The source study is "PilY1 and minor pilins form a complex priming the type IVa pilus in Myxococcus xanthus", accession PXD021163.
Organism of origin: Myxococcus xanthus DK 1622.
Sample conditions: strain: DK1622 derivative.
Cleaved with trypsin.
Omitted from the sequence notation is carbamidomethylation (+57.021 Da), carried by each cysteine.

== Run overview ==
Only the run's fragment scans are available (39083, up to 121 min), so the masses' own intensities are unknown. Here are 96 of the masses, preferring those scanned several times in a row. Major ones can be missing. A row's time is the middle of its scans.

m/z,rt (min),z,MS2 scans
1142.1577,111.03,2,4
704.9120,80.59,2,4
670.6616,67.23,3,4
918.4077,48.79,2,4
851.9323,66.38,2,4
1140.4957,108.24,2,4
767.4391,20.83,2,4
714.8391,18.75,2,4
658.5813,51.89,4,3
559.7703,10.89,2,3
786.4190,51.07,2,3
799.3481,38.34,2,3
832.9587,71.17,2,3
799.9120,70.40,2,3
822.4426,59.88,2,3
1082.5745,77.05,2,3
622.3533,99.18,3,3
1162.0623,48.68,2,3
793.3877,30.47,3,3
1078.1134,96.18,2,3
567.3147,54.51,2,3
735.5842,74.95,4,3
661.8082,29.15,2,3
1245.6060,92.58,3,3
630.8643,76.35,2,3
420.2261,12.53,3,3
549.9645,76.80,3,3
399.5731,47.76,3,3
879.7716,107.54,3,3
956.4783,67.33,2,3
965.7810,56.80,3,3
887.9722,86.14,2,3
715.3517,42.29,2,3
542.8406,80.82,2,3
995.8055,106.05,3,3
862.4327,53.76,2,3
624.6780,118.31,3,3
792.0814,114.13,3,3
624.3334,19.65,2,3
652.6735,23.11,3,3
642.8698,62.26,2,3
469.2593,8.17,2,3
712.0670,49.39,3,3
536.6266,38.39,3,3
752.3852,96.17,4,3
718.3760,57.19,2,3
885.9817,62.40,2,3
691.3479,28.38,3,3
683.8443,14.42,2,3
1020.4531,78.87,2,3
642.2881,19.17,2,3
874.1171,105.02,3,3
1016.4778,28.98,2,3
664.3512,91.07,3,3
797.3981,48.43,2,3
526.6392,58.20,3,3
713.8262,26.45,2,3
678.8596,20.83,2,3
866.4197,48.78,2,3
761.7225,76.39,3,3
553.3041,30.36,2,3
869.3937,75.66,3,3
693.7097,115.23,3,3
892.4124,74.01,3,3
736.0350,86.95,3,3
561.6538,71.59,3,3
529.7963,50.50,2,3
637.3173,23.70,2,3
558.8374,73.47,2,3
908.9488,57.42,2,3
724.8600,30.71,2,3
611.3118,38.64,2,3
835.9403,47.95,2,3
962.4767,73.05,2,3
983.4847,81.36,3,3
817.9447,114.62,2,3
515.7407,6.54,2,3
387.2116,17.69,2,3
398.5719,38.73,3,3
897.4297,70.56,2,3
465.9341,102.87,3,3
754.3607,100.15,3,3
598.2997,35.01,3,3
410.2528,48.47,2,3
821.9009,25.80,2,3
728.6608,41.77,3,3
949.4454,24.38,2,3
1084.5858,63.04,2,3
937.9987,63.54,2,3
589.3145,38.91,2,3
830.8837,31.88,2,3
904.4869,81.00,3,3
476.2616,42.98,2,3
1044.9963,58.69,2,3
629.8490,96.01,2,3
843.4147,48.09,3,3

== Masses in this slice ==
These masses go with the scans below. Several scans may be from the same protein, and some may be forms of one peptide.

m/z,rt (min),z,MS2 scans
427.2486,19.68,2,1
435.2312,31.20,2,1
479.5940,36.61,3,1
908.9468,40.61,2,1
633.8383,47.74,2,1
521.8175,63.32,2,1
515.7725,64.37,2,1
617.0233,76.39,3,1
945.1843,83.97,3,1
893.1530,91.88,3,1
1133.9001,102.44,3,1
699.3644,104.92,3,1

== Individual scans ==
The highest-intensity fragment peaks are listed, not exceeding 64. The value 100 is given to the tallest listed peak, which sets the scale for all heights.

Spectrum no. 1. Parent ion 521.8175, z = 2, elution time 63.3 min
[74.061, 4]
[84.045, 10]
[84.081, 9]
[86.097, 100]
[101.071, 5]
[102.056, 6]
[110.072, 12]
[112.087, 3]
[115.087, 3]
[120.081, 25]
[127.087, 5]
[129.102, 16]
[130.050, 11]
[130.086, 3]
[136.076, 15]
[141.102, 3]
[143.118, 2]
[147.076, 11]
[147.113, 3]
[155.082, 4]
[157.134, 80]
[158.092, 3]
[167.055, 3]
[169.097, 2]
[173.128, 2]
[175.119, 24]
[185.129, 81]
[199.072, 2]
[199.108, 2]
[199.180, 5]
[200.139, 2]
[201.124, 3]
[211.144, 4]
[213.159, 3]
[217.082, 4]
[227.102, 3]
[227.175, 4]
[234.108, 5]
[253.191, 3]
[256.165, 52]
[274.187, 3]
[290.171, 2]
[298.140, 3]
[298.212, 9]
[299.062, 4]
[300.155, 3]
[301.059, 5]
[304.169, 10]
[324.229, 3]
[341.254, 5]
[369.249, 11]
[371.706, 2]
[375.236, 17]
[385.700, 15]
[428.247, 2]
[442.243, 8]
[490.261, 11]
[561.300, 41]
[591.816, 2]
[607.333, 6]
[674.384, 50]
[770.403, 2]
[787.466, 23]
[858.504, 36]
Rank 1: ALALLADTVR - 0.99
Source protein: Cyclic nucleotide-binding domain protein (MXAN_4084, Q1D511)
Ion assignments:
* 74.061 = immonium T
* 86.097 = immonium L/I
* 112.087 = immonium R-NH3
* 157.134 = a2
* 158.092 = y1-NH3
* 173.128 = TV-CO internal
* 175.119 = y1
* 185.129 = b2
* 199.072 = DT-H2O internal
* 199.180 = LL-CO internal
* 201.124 = TV internal
* 217.082 = DT internal
* 227.175 = LL internal
* 256.165 = b3
* 274.187 = y2
* 298.212 = LAL internal
* 300.155 = LAD internal
* 341.254 = a4
* 369.249 = b4
* 375.236 = y3
* 490.261 = y4
* 561.300 = y5
* 674.384 = y6
* 787.466 = y7
* 858.504 = y8

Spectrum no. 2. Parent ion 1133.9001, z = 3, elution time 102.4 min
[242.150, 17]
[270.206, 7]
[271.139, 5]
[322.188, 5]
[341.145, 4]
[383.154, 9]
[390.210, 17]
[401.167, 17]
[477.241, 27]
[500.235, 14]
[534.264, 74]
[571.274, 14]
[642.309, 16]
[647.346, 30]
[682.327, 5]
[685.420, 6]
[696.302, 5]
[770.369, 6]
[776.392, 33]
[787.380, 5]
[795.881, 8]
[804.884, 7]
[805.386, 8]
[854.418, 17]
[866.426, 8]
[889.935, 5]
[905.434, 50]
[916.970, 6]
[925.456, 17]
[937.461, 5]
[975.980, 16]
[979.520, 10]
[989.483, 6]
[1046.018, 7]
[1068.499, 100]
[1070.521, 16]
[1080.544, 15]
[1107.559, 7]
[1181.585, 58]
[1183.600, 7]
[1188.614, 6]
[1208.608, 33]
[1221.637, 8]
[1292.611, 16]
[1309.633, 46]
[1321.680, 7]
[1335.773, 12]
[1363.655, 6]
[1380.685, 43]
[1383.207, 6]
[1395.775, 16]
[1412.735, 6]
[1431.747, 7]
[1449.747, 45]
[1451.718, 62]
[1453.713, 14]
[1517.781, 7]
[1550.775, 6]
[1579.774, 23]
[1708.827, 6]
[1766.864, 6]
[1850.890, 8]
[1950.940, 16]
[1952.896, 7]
Rank 1: AAVPGEGAFHGLLTQPSSEVAAQLYEELGSSQR - 0.98
Source protein: Cyclic nucleotide-binding domain protein (MXAN_4084, Q1D511)
Ion assignments:
* 242.150 = b3
* 271.139 = AAQ internal
* 341.145 = PGEG internal
* 390.210 = y3
* 401.167 = PSSE internal
* 477.241 = y4
* 500.235 = PSSEV internal
* 534.264 = y5
* 571.274 = PSSEVA internal
* 647.346 = y6
* 682.327 = y12-NH3 2+
* 776.392 = y7
* 905.434 = y8
* 925.456 = b19 2+
* 937.461 = b10
* 975.980 = y18 2+
* 1046.018 = b22 2+
* 1068.499 = y9
* 1107.559 = b12
* 1181.585 = y10
* 1292.611 = y11-NH3
* 1309.633 = y11
* 1321.680 = b14
* 1363.655 = y12-NH3
* 1380.685 = y12
* 1431.747 = b15-H2O
* 1449.747 = b15
* 1451.718 = y13
* 1453.713 = b29-NH3 2+
* 1550.775 = y14
* 1579.774 = y30 2+
* 1766.864 = y16
* 1950.940 = y18

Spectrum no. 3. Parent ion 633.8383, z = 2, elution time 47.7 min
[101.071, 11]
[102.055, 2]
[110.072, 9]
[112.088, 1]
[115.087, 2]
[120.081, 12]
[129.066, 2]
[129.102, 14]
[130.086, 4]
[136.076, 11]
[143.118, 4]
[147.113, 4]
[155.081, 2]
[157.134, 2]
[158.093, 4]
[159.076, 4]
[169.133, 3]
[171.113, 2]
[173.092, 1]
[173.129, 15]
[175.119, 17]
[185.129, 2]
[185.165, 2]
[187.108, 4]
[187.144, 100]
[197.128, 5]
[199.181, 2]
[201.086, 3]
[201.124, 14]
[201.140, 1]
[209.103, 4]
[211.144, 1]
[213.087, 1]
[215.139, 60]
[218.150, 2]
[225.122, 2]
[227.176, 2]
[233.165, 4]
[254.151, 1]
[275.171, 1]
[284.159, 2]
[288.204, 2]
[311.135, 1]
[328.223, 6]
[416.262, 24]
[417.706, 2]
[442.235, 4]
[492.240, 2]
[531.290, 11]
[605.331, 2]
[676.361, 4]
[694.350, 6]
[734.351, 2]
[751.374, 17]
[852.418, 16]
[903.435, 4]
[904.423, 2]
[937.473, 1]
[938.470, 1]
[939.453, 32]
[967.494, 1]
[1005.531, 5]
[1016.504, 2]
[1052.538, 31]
Rank 1: TILSTGYN(+0.98)GAIR - 0.99
Source protein: Cytidine and deoxycytidylate deaminase zinc-binding domain protein (MXAN_4044, Q1D550)
Ion assignments:
* 101.071 = GA-CO internal
* 112.088 = immonium R-NH3
* 129.066 = GA internal
* 136.076 = immonium Y
* 157.134 = AI-CO internal
* 158.093 = y1-NH3
* 159.076 = TG internal
* 173.129 = LS-CO internal
* 175.119 = y1
* 185.129 = AI internal
* 187.144 = a2
* 197.128 = b2-H2O
* 199.181 = IL-CO internal
* 201.124 = LS internal
* 215.139 = b2
* 227.176 = IL internal
* 288.204 = y2
* 328.223 = b3
* 416.262 = y4
* 417.706 = y8-H2O 2+
* 531.290 = y5
* 694.350 = y6
* 734.351 = y7-NH3
* 751.374 = y7
* 852.418 = y8
* 939.453 = y9
* 1052.538 = y10

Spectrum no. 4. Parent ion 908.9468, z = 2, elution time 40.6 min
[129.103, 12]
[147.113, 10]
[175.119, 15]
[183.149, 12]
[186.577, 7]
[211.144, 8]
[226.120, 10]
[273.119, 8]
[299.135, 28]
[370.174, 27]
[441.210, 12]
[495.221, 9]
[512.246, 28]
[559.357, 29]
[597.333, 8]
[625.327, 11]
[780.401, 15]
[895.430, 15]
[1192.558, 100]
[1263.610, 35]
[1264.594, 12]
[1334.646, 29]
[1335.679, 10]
Rank 1: LPSNAAAPEAN(+0.98)GYHYLK - 0.90
Source protein: Cyclic nucleotide-binding domain protein (MXAN_4084, Q1D511)
Ion assignments:
* 129.103 = y1-H2O
* 147.113 = y1
* 183.149 = a2
* 211.144 = b2
* 273.119 = SNA internal
* 299.135 = PSN internal
* 370.174 = PSNA internal
* 441.210 = PSNAA internal
* 512.246 = PSNAAA internal
* 597.333 = a7
* 625.327 = b7
* 780.401 = y6
* 895.430 = y7
* 1192.558 = y10
* 1263.610 = y11
* 1334.646 = y12

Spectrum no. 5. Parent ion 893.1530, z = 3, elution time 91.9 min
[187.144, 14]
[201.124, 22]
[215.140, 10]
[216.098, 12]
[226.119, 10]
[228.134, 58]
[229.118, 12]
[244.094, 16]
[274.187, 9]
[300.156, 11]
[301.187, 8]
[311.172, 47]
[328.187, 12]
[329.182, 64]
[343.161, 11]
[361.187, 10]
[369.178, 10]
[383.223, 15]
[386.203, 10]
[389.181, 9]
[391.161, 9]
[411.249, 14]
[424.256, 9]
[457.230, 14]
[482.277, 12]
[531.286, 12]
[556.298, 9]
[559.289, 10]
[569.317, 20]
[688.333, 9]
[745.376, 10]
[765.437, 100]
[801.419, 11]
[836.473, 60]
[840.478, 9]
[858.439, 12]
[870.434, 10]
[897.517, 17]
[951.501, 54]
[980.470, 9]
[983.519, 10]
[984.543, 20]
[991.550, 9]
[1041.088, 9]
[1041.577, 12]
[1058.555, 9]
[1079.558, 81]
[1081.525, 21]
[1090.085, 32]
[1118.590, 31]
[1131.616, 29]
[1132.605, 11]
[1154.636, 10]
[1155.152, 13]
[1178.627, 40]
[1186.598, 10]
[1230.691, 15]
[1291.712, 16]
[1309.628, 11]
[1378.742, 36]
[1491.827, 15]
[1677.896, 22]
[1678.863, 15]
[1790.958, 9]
Rank 1: LNTLGPGAYLGEISLVQDAPVSAHVR - 0.99
Source protein: Cyclic nucleotide-binding domain protein (MXAN_4084, Q1D511)
Ion assignments:
* 187.144 = TL-CO internal
* 201.124 = IS internal
* 215.140 = TL internal
* 216.098 = NT internal
* 226.119 = PGA internal
* 228.134 = b2
* 244.094 = QD internal
* 274.187 = y2
* 300.156 = LGE internal
* 301.187 = a3
* 311.172 = b3-H2O
* 329.182 = b3
* 343.161 = VQD internal
* 383.223 = y7 2+
* 386.203 = NTLG internal
* 389.181 = PGAY internal
* 411.249 = y3
* 424.256 = b4-H2O
* 559.289 = PGAYLG internal
* 569.317 = y5
* 765.437 = y7
* 836.473 = y8
* 870.434 = b9-NH3
* 951.501 = y9
* 983.519 = b10-NH3
* 1079.558 = y10
* 1090.085 = y21 2+
* 1118.590 = y22 2+
* 1178.627 = y11
* 1291.712 = y12
* 1378.742 = y13
* 1491.827 = y14
* 1677.896 = y16

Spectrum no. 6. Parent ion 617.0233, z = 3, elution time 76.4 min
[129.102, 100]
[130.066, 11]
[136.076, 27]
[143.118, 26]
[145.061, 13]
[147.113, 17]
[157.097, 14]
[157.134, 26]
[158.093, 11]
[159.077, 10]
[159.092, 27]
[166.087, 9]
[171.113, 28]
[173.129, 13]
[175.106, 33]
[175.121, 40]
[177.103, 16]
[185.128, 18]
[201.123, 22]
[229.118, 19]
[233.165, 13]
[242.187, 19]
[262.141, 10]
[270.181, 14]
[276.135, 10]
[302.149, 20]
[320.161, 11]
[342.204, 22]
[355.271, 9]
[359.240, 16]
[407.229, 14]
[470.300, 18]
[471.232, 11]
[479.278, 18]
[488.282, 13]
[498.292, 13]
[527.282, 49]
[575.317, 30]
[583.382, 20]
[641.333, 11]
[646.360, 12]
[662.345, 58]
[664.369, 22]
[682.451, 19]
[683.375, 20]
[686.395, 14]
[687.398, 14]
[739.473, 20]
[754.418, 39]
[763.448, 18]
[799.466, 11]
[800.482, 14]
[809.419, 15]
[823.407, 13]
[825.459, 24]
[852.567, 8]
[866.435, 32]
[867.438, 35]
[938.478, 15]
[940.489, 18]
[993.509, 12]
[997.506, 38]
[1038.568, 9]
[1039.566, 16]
Rank 1: LKLDLVGLGDAARPPASGV - 0.99
Source protein: Cytidine and deoxycytidylate deaminase zinc-binding domain protein (MXAN_4044, Q1D550)
Ion assignments:
* 157.097 = y2-H2O
* 175.106 = y2
* 242.187 = b2
* 262.141 = y3
* 270.181 = LVG internal
* 342.204 = LDL internal
* 355.271 = b3
* 470.300 = b4
* 527.282 = y6
* 583.382 = b5
* 682.451 = b6
* 739.473 = b7
* 754.418 = y8
* 825.459 = y9
* 852.567 = b8
* 940.489 = y10
* 997.506 = y11
Probable co-eluting peptide: IGAVHSVVFAGFSSEALR (3+), giving b2 171.113, y1 175.121, y3 359.240, y4 488.282, y5 575.317, y6 662.345, b8 763.448, y7 809.419, y8 866.435, b11 1038.568

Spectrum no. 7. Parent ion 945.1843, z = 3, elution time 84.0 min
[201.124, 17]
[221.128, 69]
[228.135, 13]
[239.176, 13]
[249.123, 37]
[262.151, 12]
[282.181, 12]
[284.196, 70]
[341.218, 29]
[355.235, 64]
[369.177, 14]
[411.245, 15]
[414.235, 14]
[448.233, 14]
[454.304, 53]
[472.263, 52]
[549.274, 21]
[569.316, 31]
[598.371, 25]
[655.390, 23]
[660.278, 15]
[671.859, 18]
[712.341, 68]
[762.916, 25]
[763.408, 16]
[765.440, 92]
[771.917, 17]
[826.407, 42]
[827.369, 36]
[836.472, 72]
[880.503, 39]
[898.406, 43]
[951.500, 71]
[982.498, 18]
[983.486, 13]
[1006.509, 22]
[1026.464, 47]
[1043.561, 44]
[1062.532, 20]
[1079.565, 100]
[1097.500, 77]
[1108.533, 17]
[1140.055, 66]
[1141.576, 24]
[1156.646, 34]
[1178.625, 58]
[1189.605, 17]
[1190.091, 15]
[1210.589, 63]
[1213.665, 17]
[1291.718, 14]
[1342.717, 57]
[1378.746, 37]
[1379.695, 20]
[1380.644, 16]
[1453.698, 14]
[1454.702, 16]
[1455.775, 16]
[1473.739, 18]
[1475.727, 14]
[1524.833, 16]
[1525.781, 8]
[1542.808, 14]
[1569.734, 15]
Compared with scan 5, this peptide measures about 156.09 Da heavier. Recurring here: scan 5's y5, y7, y8, y9, y10, y11, y12 and y13.
Rank 1: RLNTLGPGAYLGEISLVQDAPVSAHVR - 0.99
Source protein: Cyclic nucleotide-binding domain protein (MXAN_4084, Q1D511)
Ion assignments:
* 201.124 = IS internal
* 228.135 = LN internal
* 341.218 = LVQ internal
* 411.245 = y3
* 569.316 = y5
* 598.371 = b5
* 655.390 = b6
* 671.859 = b13 2+
* 762.916 = b15-H2O 2+
* 763.408 = b15-NH3 2+
* 765.440 = y7
* 771.917 = b15 2+
* 836.472 = y8
* 880.503 = b9
* 951.500 = y9
* 1043.561 = b10
* 1062.532 = y10-NH3
* 1079.565 = y10
* 1156.646 = b11
* 1178.625 = y11
* 1213.665 = b12
* 1291.718 = y12
* 1342.717 = b13
* 1378.746 = y13
* 1455.775 = b14
* 1524.833 = b15-H2O
* 1525.781 = b15-NH3
* 1542.808 = b15

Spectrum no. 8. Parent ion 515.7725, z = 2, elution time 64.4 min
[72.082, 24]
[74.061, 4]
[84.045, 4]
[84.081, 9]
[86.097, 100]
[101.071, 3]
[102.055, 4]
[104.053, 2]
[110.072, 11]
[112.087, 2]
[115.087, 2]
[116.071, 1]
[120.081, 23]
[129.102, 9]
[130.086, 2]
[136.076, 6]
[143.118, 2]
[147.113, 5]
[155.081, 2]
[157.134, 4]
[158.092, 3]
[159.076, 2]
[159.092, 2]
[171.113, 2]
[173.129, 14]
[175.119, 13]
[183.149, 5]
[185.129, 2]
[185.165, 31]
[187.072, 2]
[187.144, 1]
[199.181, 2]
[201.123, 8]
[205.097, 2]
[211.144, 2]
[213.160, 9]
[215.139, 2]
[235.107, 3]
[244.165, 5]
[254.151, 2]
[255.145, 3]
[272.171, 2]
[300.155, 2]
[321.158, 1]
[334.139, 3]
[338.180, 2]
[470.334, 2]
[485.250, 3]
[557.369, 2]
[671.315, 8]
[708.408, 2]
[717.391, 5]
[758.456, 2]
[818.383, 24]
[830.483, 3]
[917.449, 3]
Rank 1: IVFGEFYR - 0.99
Source protein: Cytidine and deoxycytidylate deaminase zinc-binding domain protein (MXAN_4044, Q1D550)
Ion assignments:
* 72.082 = immonium V
* 84.045 = immonium E-H2O
* 86.097 = immonium L/I
* 102.055 = immonium E
* 112.087 = immonium R-NH3
* 120.081 = immonium F
* 136.076 = immonium Y
* 158.092 = y1-NH3
* 159.076 = GE-CO internal
* 175.119 = y1
* 185.165 = a2
* 187.072 = GE internal
* 205.097 = FG internal
* 213.160 = b2
* 321.158 = y2-NH3
* 334.139 = FGE internal
* 338.180 = y2
* 485.250 = y3
* 671.315 = y5
* 818.383 = y6
* 917.449 = y7

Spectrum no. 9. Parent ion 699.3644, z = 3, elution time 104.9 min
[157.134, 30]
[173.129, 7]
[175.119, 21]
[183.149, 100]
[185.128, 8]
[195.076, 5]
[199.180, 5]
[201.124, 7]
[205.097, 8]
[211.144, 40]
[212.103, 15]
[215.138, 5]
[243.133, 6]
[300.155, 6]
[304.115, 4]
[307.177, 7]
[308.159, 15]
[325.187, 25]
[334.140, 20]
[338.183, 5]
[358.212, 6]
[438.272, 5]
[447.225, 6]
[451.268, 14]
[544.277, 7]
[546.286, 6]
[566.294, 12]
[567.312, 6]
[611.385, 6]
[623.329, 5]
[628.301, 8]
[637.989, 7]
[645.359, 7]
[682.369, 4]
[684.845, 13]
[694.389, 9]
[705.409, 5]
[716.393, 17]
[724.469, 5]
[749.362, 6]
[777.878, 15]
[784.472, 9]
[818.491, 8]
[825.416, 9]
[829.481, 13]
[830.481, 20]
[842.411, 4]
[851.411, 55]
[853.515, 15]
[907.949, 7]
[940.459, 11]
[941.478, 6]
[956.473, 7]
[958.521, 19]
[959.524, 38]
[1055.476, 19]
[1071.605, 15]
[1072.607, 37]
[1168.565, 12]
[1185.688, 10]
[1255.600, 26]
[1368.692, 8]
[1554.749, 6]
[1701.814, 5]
Rank 1: AIPIFGELSLDDMKDLYR - 0.99
Source protein: Cyclic nucleotide-binding domain protein (MXAN_4084, Q1D511)
Ion assignments:
* 157.134 = a2
* 175.119 = y1
* 185.128 = b2
* 300.155 = GEL internal
* 334.140 = FGE internal
* 338.183 = y2
* 358.212 = PIF internal
* 447.225 = IFGE internal
* 451.268 = y3
* 544.277 = PIFGE internal
* 566.294 = y4
* 628.301 = y10 2+
* 637.989 = y16 3+
* 684.845 = y11 2+
* 694.389 = y5
* 749.362 = y12 2+
* 777.878 = y13 2+
* 842.411 = y14-H2O 2+
* 851.411 = y14 2+
* 907.949 = y15 2+
* 940.459 = y7
* 956.473 = y16 2+
* 1055.476 = y8
* 1168.565 = y9
* 1255.600 = y10
* 1368.692 = y11
* 1554.749 = y13
* 1701.814 = y14
Probable co-eluting peptide: NPLLEIAVELER (2+), giving b2 212.103, b3 325.187, b4 438.272, y4 546.286, b5 567.312, y5 645.359, y6 716.393, y7 829.481, y8 958.521, y9 1071.605

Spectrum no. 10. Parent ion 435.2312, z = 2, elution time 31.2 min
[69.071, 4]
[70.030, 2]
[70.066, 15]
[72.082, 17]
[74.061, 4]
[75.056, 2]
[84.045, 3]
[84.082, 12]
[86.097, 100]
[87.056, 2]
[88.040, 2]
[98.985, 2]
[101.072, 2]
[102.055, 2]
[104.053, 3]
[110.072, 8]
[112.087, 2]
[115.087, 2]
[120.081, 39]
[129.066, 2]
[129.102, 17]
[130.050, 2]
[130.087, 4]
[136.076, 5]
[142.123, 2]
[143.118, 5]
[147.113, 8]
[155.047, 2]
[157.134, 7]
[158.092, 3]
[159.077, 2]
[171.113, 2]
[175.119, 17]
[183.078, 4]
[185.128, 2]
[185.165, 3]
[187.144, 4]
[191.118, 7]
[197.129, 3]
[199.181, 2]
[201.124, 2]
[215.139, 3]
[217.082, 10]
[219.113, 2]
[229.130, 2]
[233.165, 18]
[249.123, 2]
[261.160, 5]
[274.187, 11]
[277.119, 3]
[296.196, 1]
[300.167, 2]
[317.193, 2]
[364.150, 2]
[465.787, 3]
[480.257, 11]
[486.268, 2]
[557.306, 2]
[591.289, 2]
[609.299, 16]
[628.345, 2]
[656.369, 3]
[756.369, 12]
Rank 1: IFEYAAR - 0.99
Source protein: Cytidine and deoxycytidylate deaminase zinc-binding domain protein (MXAN_4044, Q1D550)
Ion assignments:
* 84.045 = immonium E-H2O
* 86.097 = immonium L/I
* 102.055 = immonium E
* 112.087 = immonium R-NH3
* 120.081 = immonium F
* 136.076 = immonium Y
* 158.092 = y1-NH3
* 175.119 = y1
* 229.130 = y2-NH3
* 233.165 = a2
* 249.123 = FE-CO internal
* 261.160 = b2
* 277.119 = FE internal
* 300.167 = y3-NH3
* 317.193 = y3
* 364.150 = EYA internal
* 480.257 = y4
* 591.289 = y5-H2O
* 609.299 = y5
* 756.369 = y6

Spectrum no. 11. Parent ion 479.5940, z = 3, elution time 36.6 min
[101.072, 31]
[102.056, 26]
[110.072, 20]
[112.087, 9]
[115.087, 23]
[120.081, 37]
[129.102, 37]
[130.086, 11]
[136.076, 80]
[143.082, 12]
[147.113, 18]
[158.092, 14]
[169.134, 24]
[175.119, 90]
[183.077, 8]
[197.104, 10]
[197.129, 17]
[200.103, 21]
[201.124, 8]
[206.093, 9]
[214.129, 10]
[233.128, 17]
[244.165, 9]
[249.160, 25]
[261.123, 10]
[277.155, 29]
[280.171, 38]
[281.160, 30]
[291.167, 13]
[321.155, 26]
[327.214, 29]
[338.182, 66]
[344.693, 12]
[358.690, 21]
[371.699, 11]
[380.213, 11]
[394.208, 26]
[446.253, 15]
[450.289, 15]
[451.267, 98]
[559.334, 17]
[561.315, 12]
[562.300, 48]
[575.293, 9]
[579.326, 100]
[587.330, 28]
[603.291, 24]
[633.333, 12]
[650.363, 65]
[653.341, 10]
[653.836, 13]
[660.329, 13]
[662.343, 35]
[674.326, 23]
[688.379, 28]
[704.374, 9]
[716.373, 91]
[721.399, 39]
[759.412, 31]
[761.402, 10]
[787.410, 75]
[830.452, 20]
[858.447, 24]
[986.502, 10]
Rank 1: LGRPYEAAQLYR - 0.80 or LGRPYEAAQIYR - 0.15
The I/L forms fit the peaks equally well.
Source protein: Cyclic nucleotide-binding domain protein (MXAN_4084, Q1D511)
Ion assignments for the first candidate:
* 101.072 = immonium Q
* 102.056 = immonium E
* 112.087 = immonium R-NH3
* 115.087 = AA-CO internal
* 136.076 = immonium Y
* 143.082 = AA internal
* 158.092 = y1-NH3
* 175.119 = y1
* 200.103 = AQ internal
* 214.129 = GR internal
* 233.128 = PY-CO internal
* 249.160 = LY-CO internal
* 261.123 = PY internal
* 277.155 = LY internal
* 321.155 = y2-NH3
* 327.214 = b3
* 338.182 = y2
* 358.690 = b6 2+
* 394.208 = b7 2+
* 451.267 = y3
* 559.334 = a5
* 561.315 = y4-H2O
* 562.300 = y4-NH3
* 579.326 = y4
* 587.330 = b5
* 633.333 = y5-NH3
* 650.363 = y5
* 653.341 = y11-H2O 2+
* 653.836 = y11-NH3 2+
* 662.343 = y11 2+
* 688.379 = a6
* 704.374 = y6-NH3
* 716.373 = b6
* 721.399 = y6
* 759.412 = a7
* 787.410 = b7
* 830.452 = a8
* 858.447 = b8
* 986.502 = b9

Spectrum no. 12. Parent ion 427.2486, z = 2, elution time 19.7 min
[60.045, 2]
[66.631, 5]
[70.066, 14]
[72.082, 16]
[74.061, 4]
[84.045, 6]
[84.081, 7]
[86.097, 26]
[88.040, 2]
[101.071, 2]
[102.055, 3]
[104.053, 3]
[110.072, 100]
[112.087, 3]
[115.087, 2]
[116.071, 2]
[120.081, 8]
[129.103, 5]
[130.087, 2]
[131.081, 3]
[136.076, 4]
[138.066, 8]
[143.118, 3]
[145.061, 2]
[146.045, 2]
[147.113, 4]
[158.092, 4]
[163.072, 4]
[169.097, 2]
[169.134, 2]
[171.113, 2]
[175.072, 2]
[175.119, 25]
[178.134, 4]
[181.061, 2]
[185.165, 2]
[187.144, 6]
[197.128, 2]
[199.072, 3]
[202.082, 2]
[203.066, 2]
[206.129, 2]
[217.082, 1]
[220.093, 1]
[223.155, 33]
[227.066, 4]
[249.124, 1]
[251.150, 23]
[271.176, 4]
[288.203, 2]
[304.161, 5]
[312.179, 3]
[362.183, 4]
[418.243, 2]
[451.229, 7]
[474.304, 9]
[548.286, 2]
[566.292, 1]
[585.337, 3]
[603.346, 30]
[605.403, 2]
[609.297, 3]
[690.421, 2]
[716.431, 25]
Rank 1: HLESVLR - 0.99
Source protein: Cyclic nucleotide-binding domain protein (MXAN_4084, Q1D511)
Ion assignments:
* 60.045 = immonium S
* 72.082 = immonium V
* 84.045 = immonium E-H2O
* 86.097 = immonium L/I
* 102.055 = immonium E
* 110.072 = immonium H
* 112.087 = immonium R-NH3
* 158.092 = y1-NH3
* 175.119 = y1
* 199.072 = ES-H2O internal
* 217.082 = ES internal
* 223.155 = a2
* 251.150 = b2
* 271.176 = y2-NH3
* 288.203 = y2
* 362.183 = b3-H2O
* 418.243 = parent-H2O 2+
* 474.304 = y4
* 548.286 = b5-H2O
* 566.292 = b5
* 585.337 = y5-H2O
* 603.346 = y5
* 716.431 = y6

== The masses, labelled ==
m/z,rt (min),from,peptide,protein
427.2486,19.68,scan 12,HLESVLR,Cyclic nucleotide-binding domain protein (Q1D511)
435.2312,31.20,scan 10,IFEYAAR,Cytidine and deoxycytidylate deaminase zinc-binding domain protein (Q1D550)
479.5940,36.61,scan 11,LGRPYEAAQLYR (I or L uncertain),Cyclic nucleotide-binding domain protein (Q1D511)
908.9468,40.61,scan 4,LPSNAAAPEAN(+0.98)GYHYLK,Cyclic nucleotide-binding domain protein (Q1D511)
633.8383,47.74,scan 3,TILSTGYN(+0.98)GAIR,Cytidine and deoxycytidylate deaminase zinc-binding domain protein (Q1D550)
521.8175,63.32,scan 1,ALALLADTVR,Cyclic nucleotide-binding domain protein (Q1D511)
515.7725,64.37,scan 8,IVFGEFYR,Cytidine and deoxycytidylate deaminase zinc-binding domain protein (Q1D550)
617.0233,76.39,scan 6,LKLDLVGLGDAARPPASGV,Cytidine and deoxycytidylate deaminase zinc-binding domain protein (Q1D550)
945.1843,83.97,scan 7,RLNTLGPGAYLGEISLVQDAPVSAHVR,Cyclic nucleotide-binding domain protein (Q1D511)
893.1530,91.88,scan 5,LNTLGPGAYLGEISLVQDAPVSAHVR,Cyclic nucleotide-binding domain protein (Q1D511)
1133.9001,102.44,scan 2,AAVPGEGAFHGLLTQPSSEVAAQLYEELGSSQR,Cyclic nucleotide-binding domain protein (Q1D511)
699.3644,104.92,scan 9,AIPIFGELSLDDMKDLYR,Cyclic nucleotide-binding domain protein (Q1D511)

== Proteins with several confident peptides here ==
- Scans 1, 2, 4, 5, 7, 9, 11 and 12: 8 peptides of Cyclic nucleotide-binding domain protein (MXAN_4084, Q1D511). These scans cover residues 15-47, 150-161, 183-189, 203-212, 247-281 and 324-350 of its 396 residues.
- Scans 3, 6, 8 and 10: 4 peptides of Cytidine and deoxycytidylate deaminase zinc-binding domain protein (MXAN_4044, Q1D550). These scans cover residues 38-49, 114-121 and 125-150 of its 150 residues.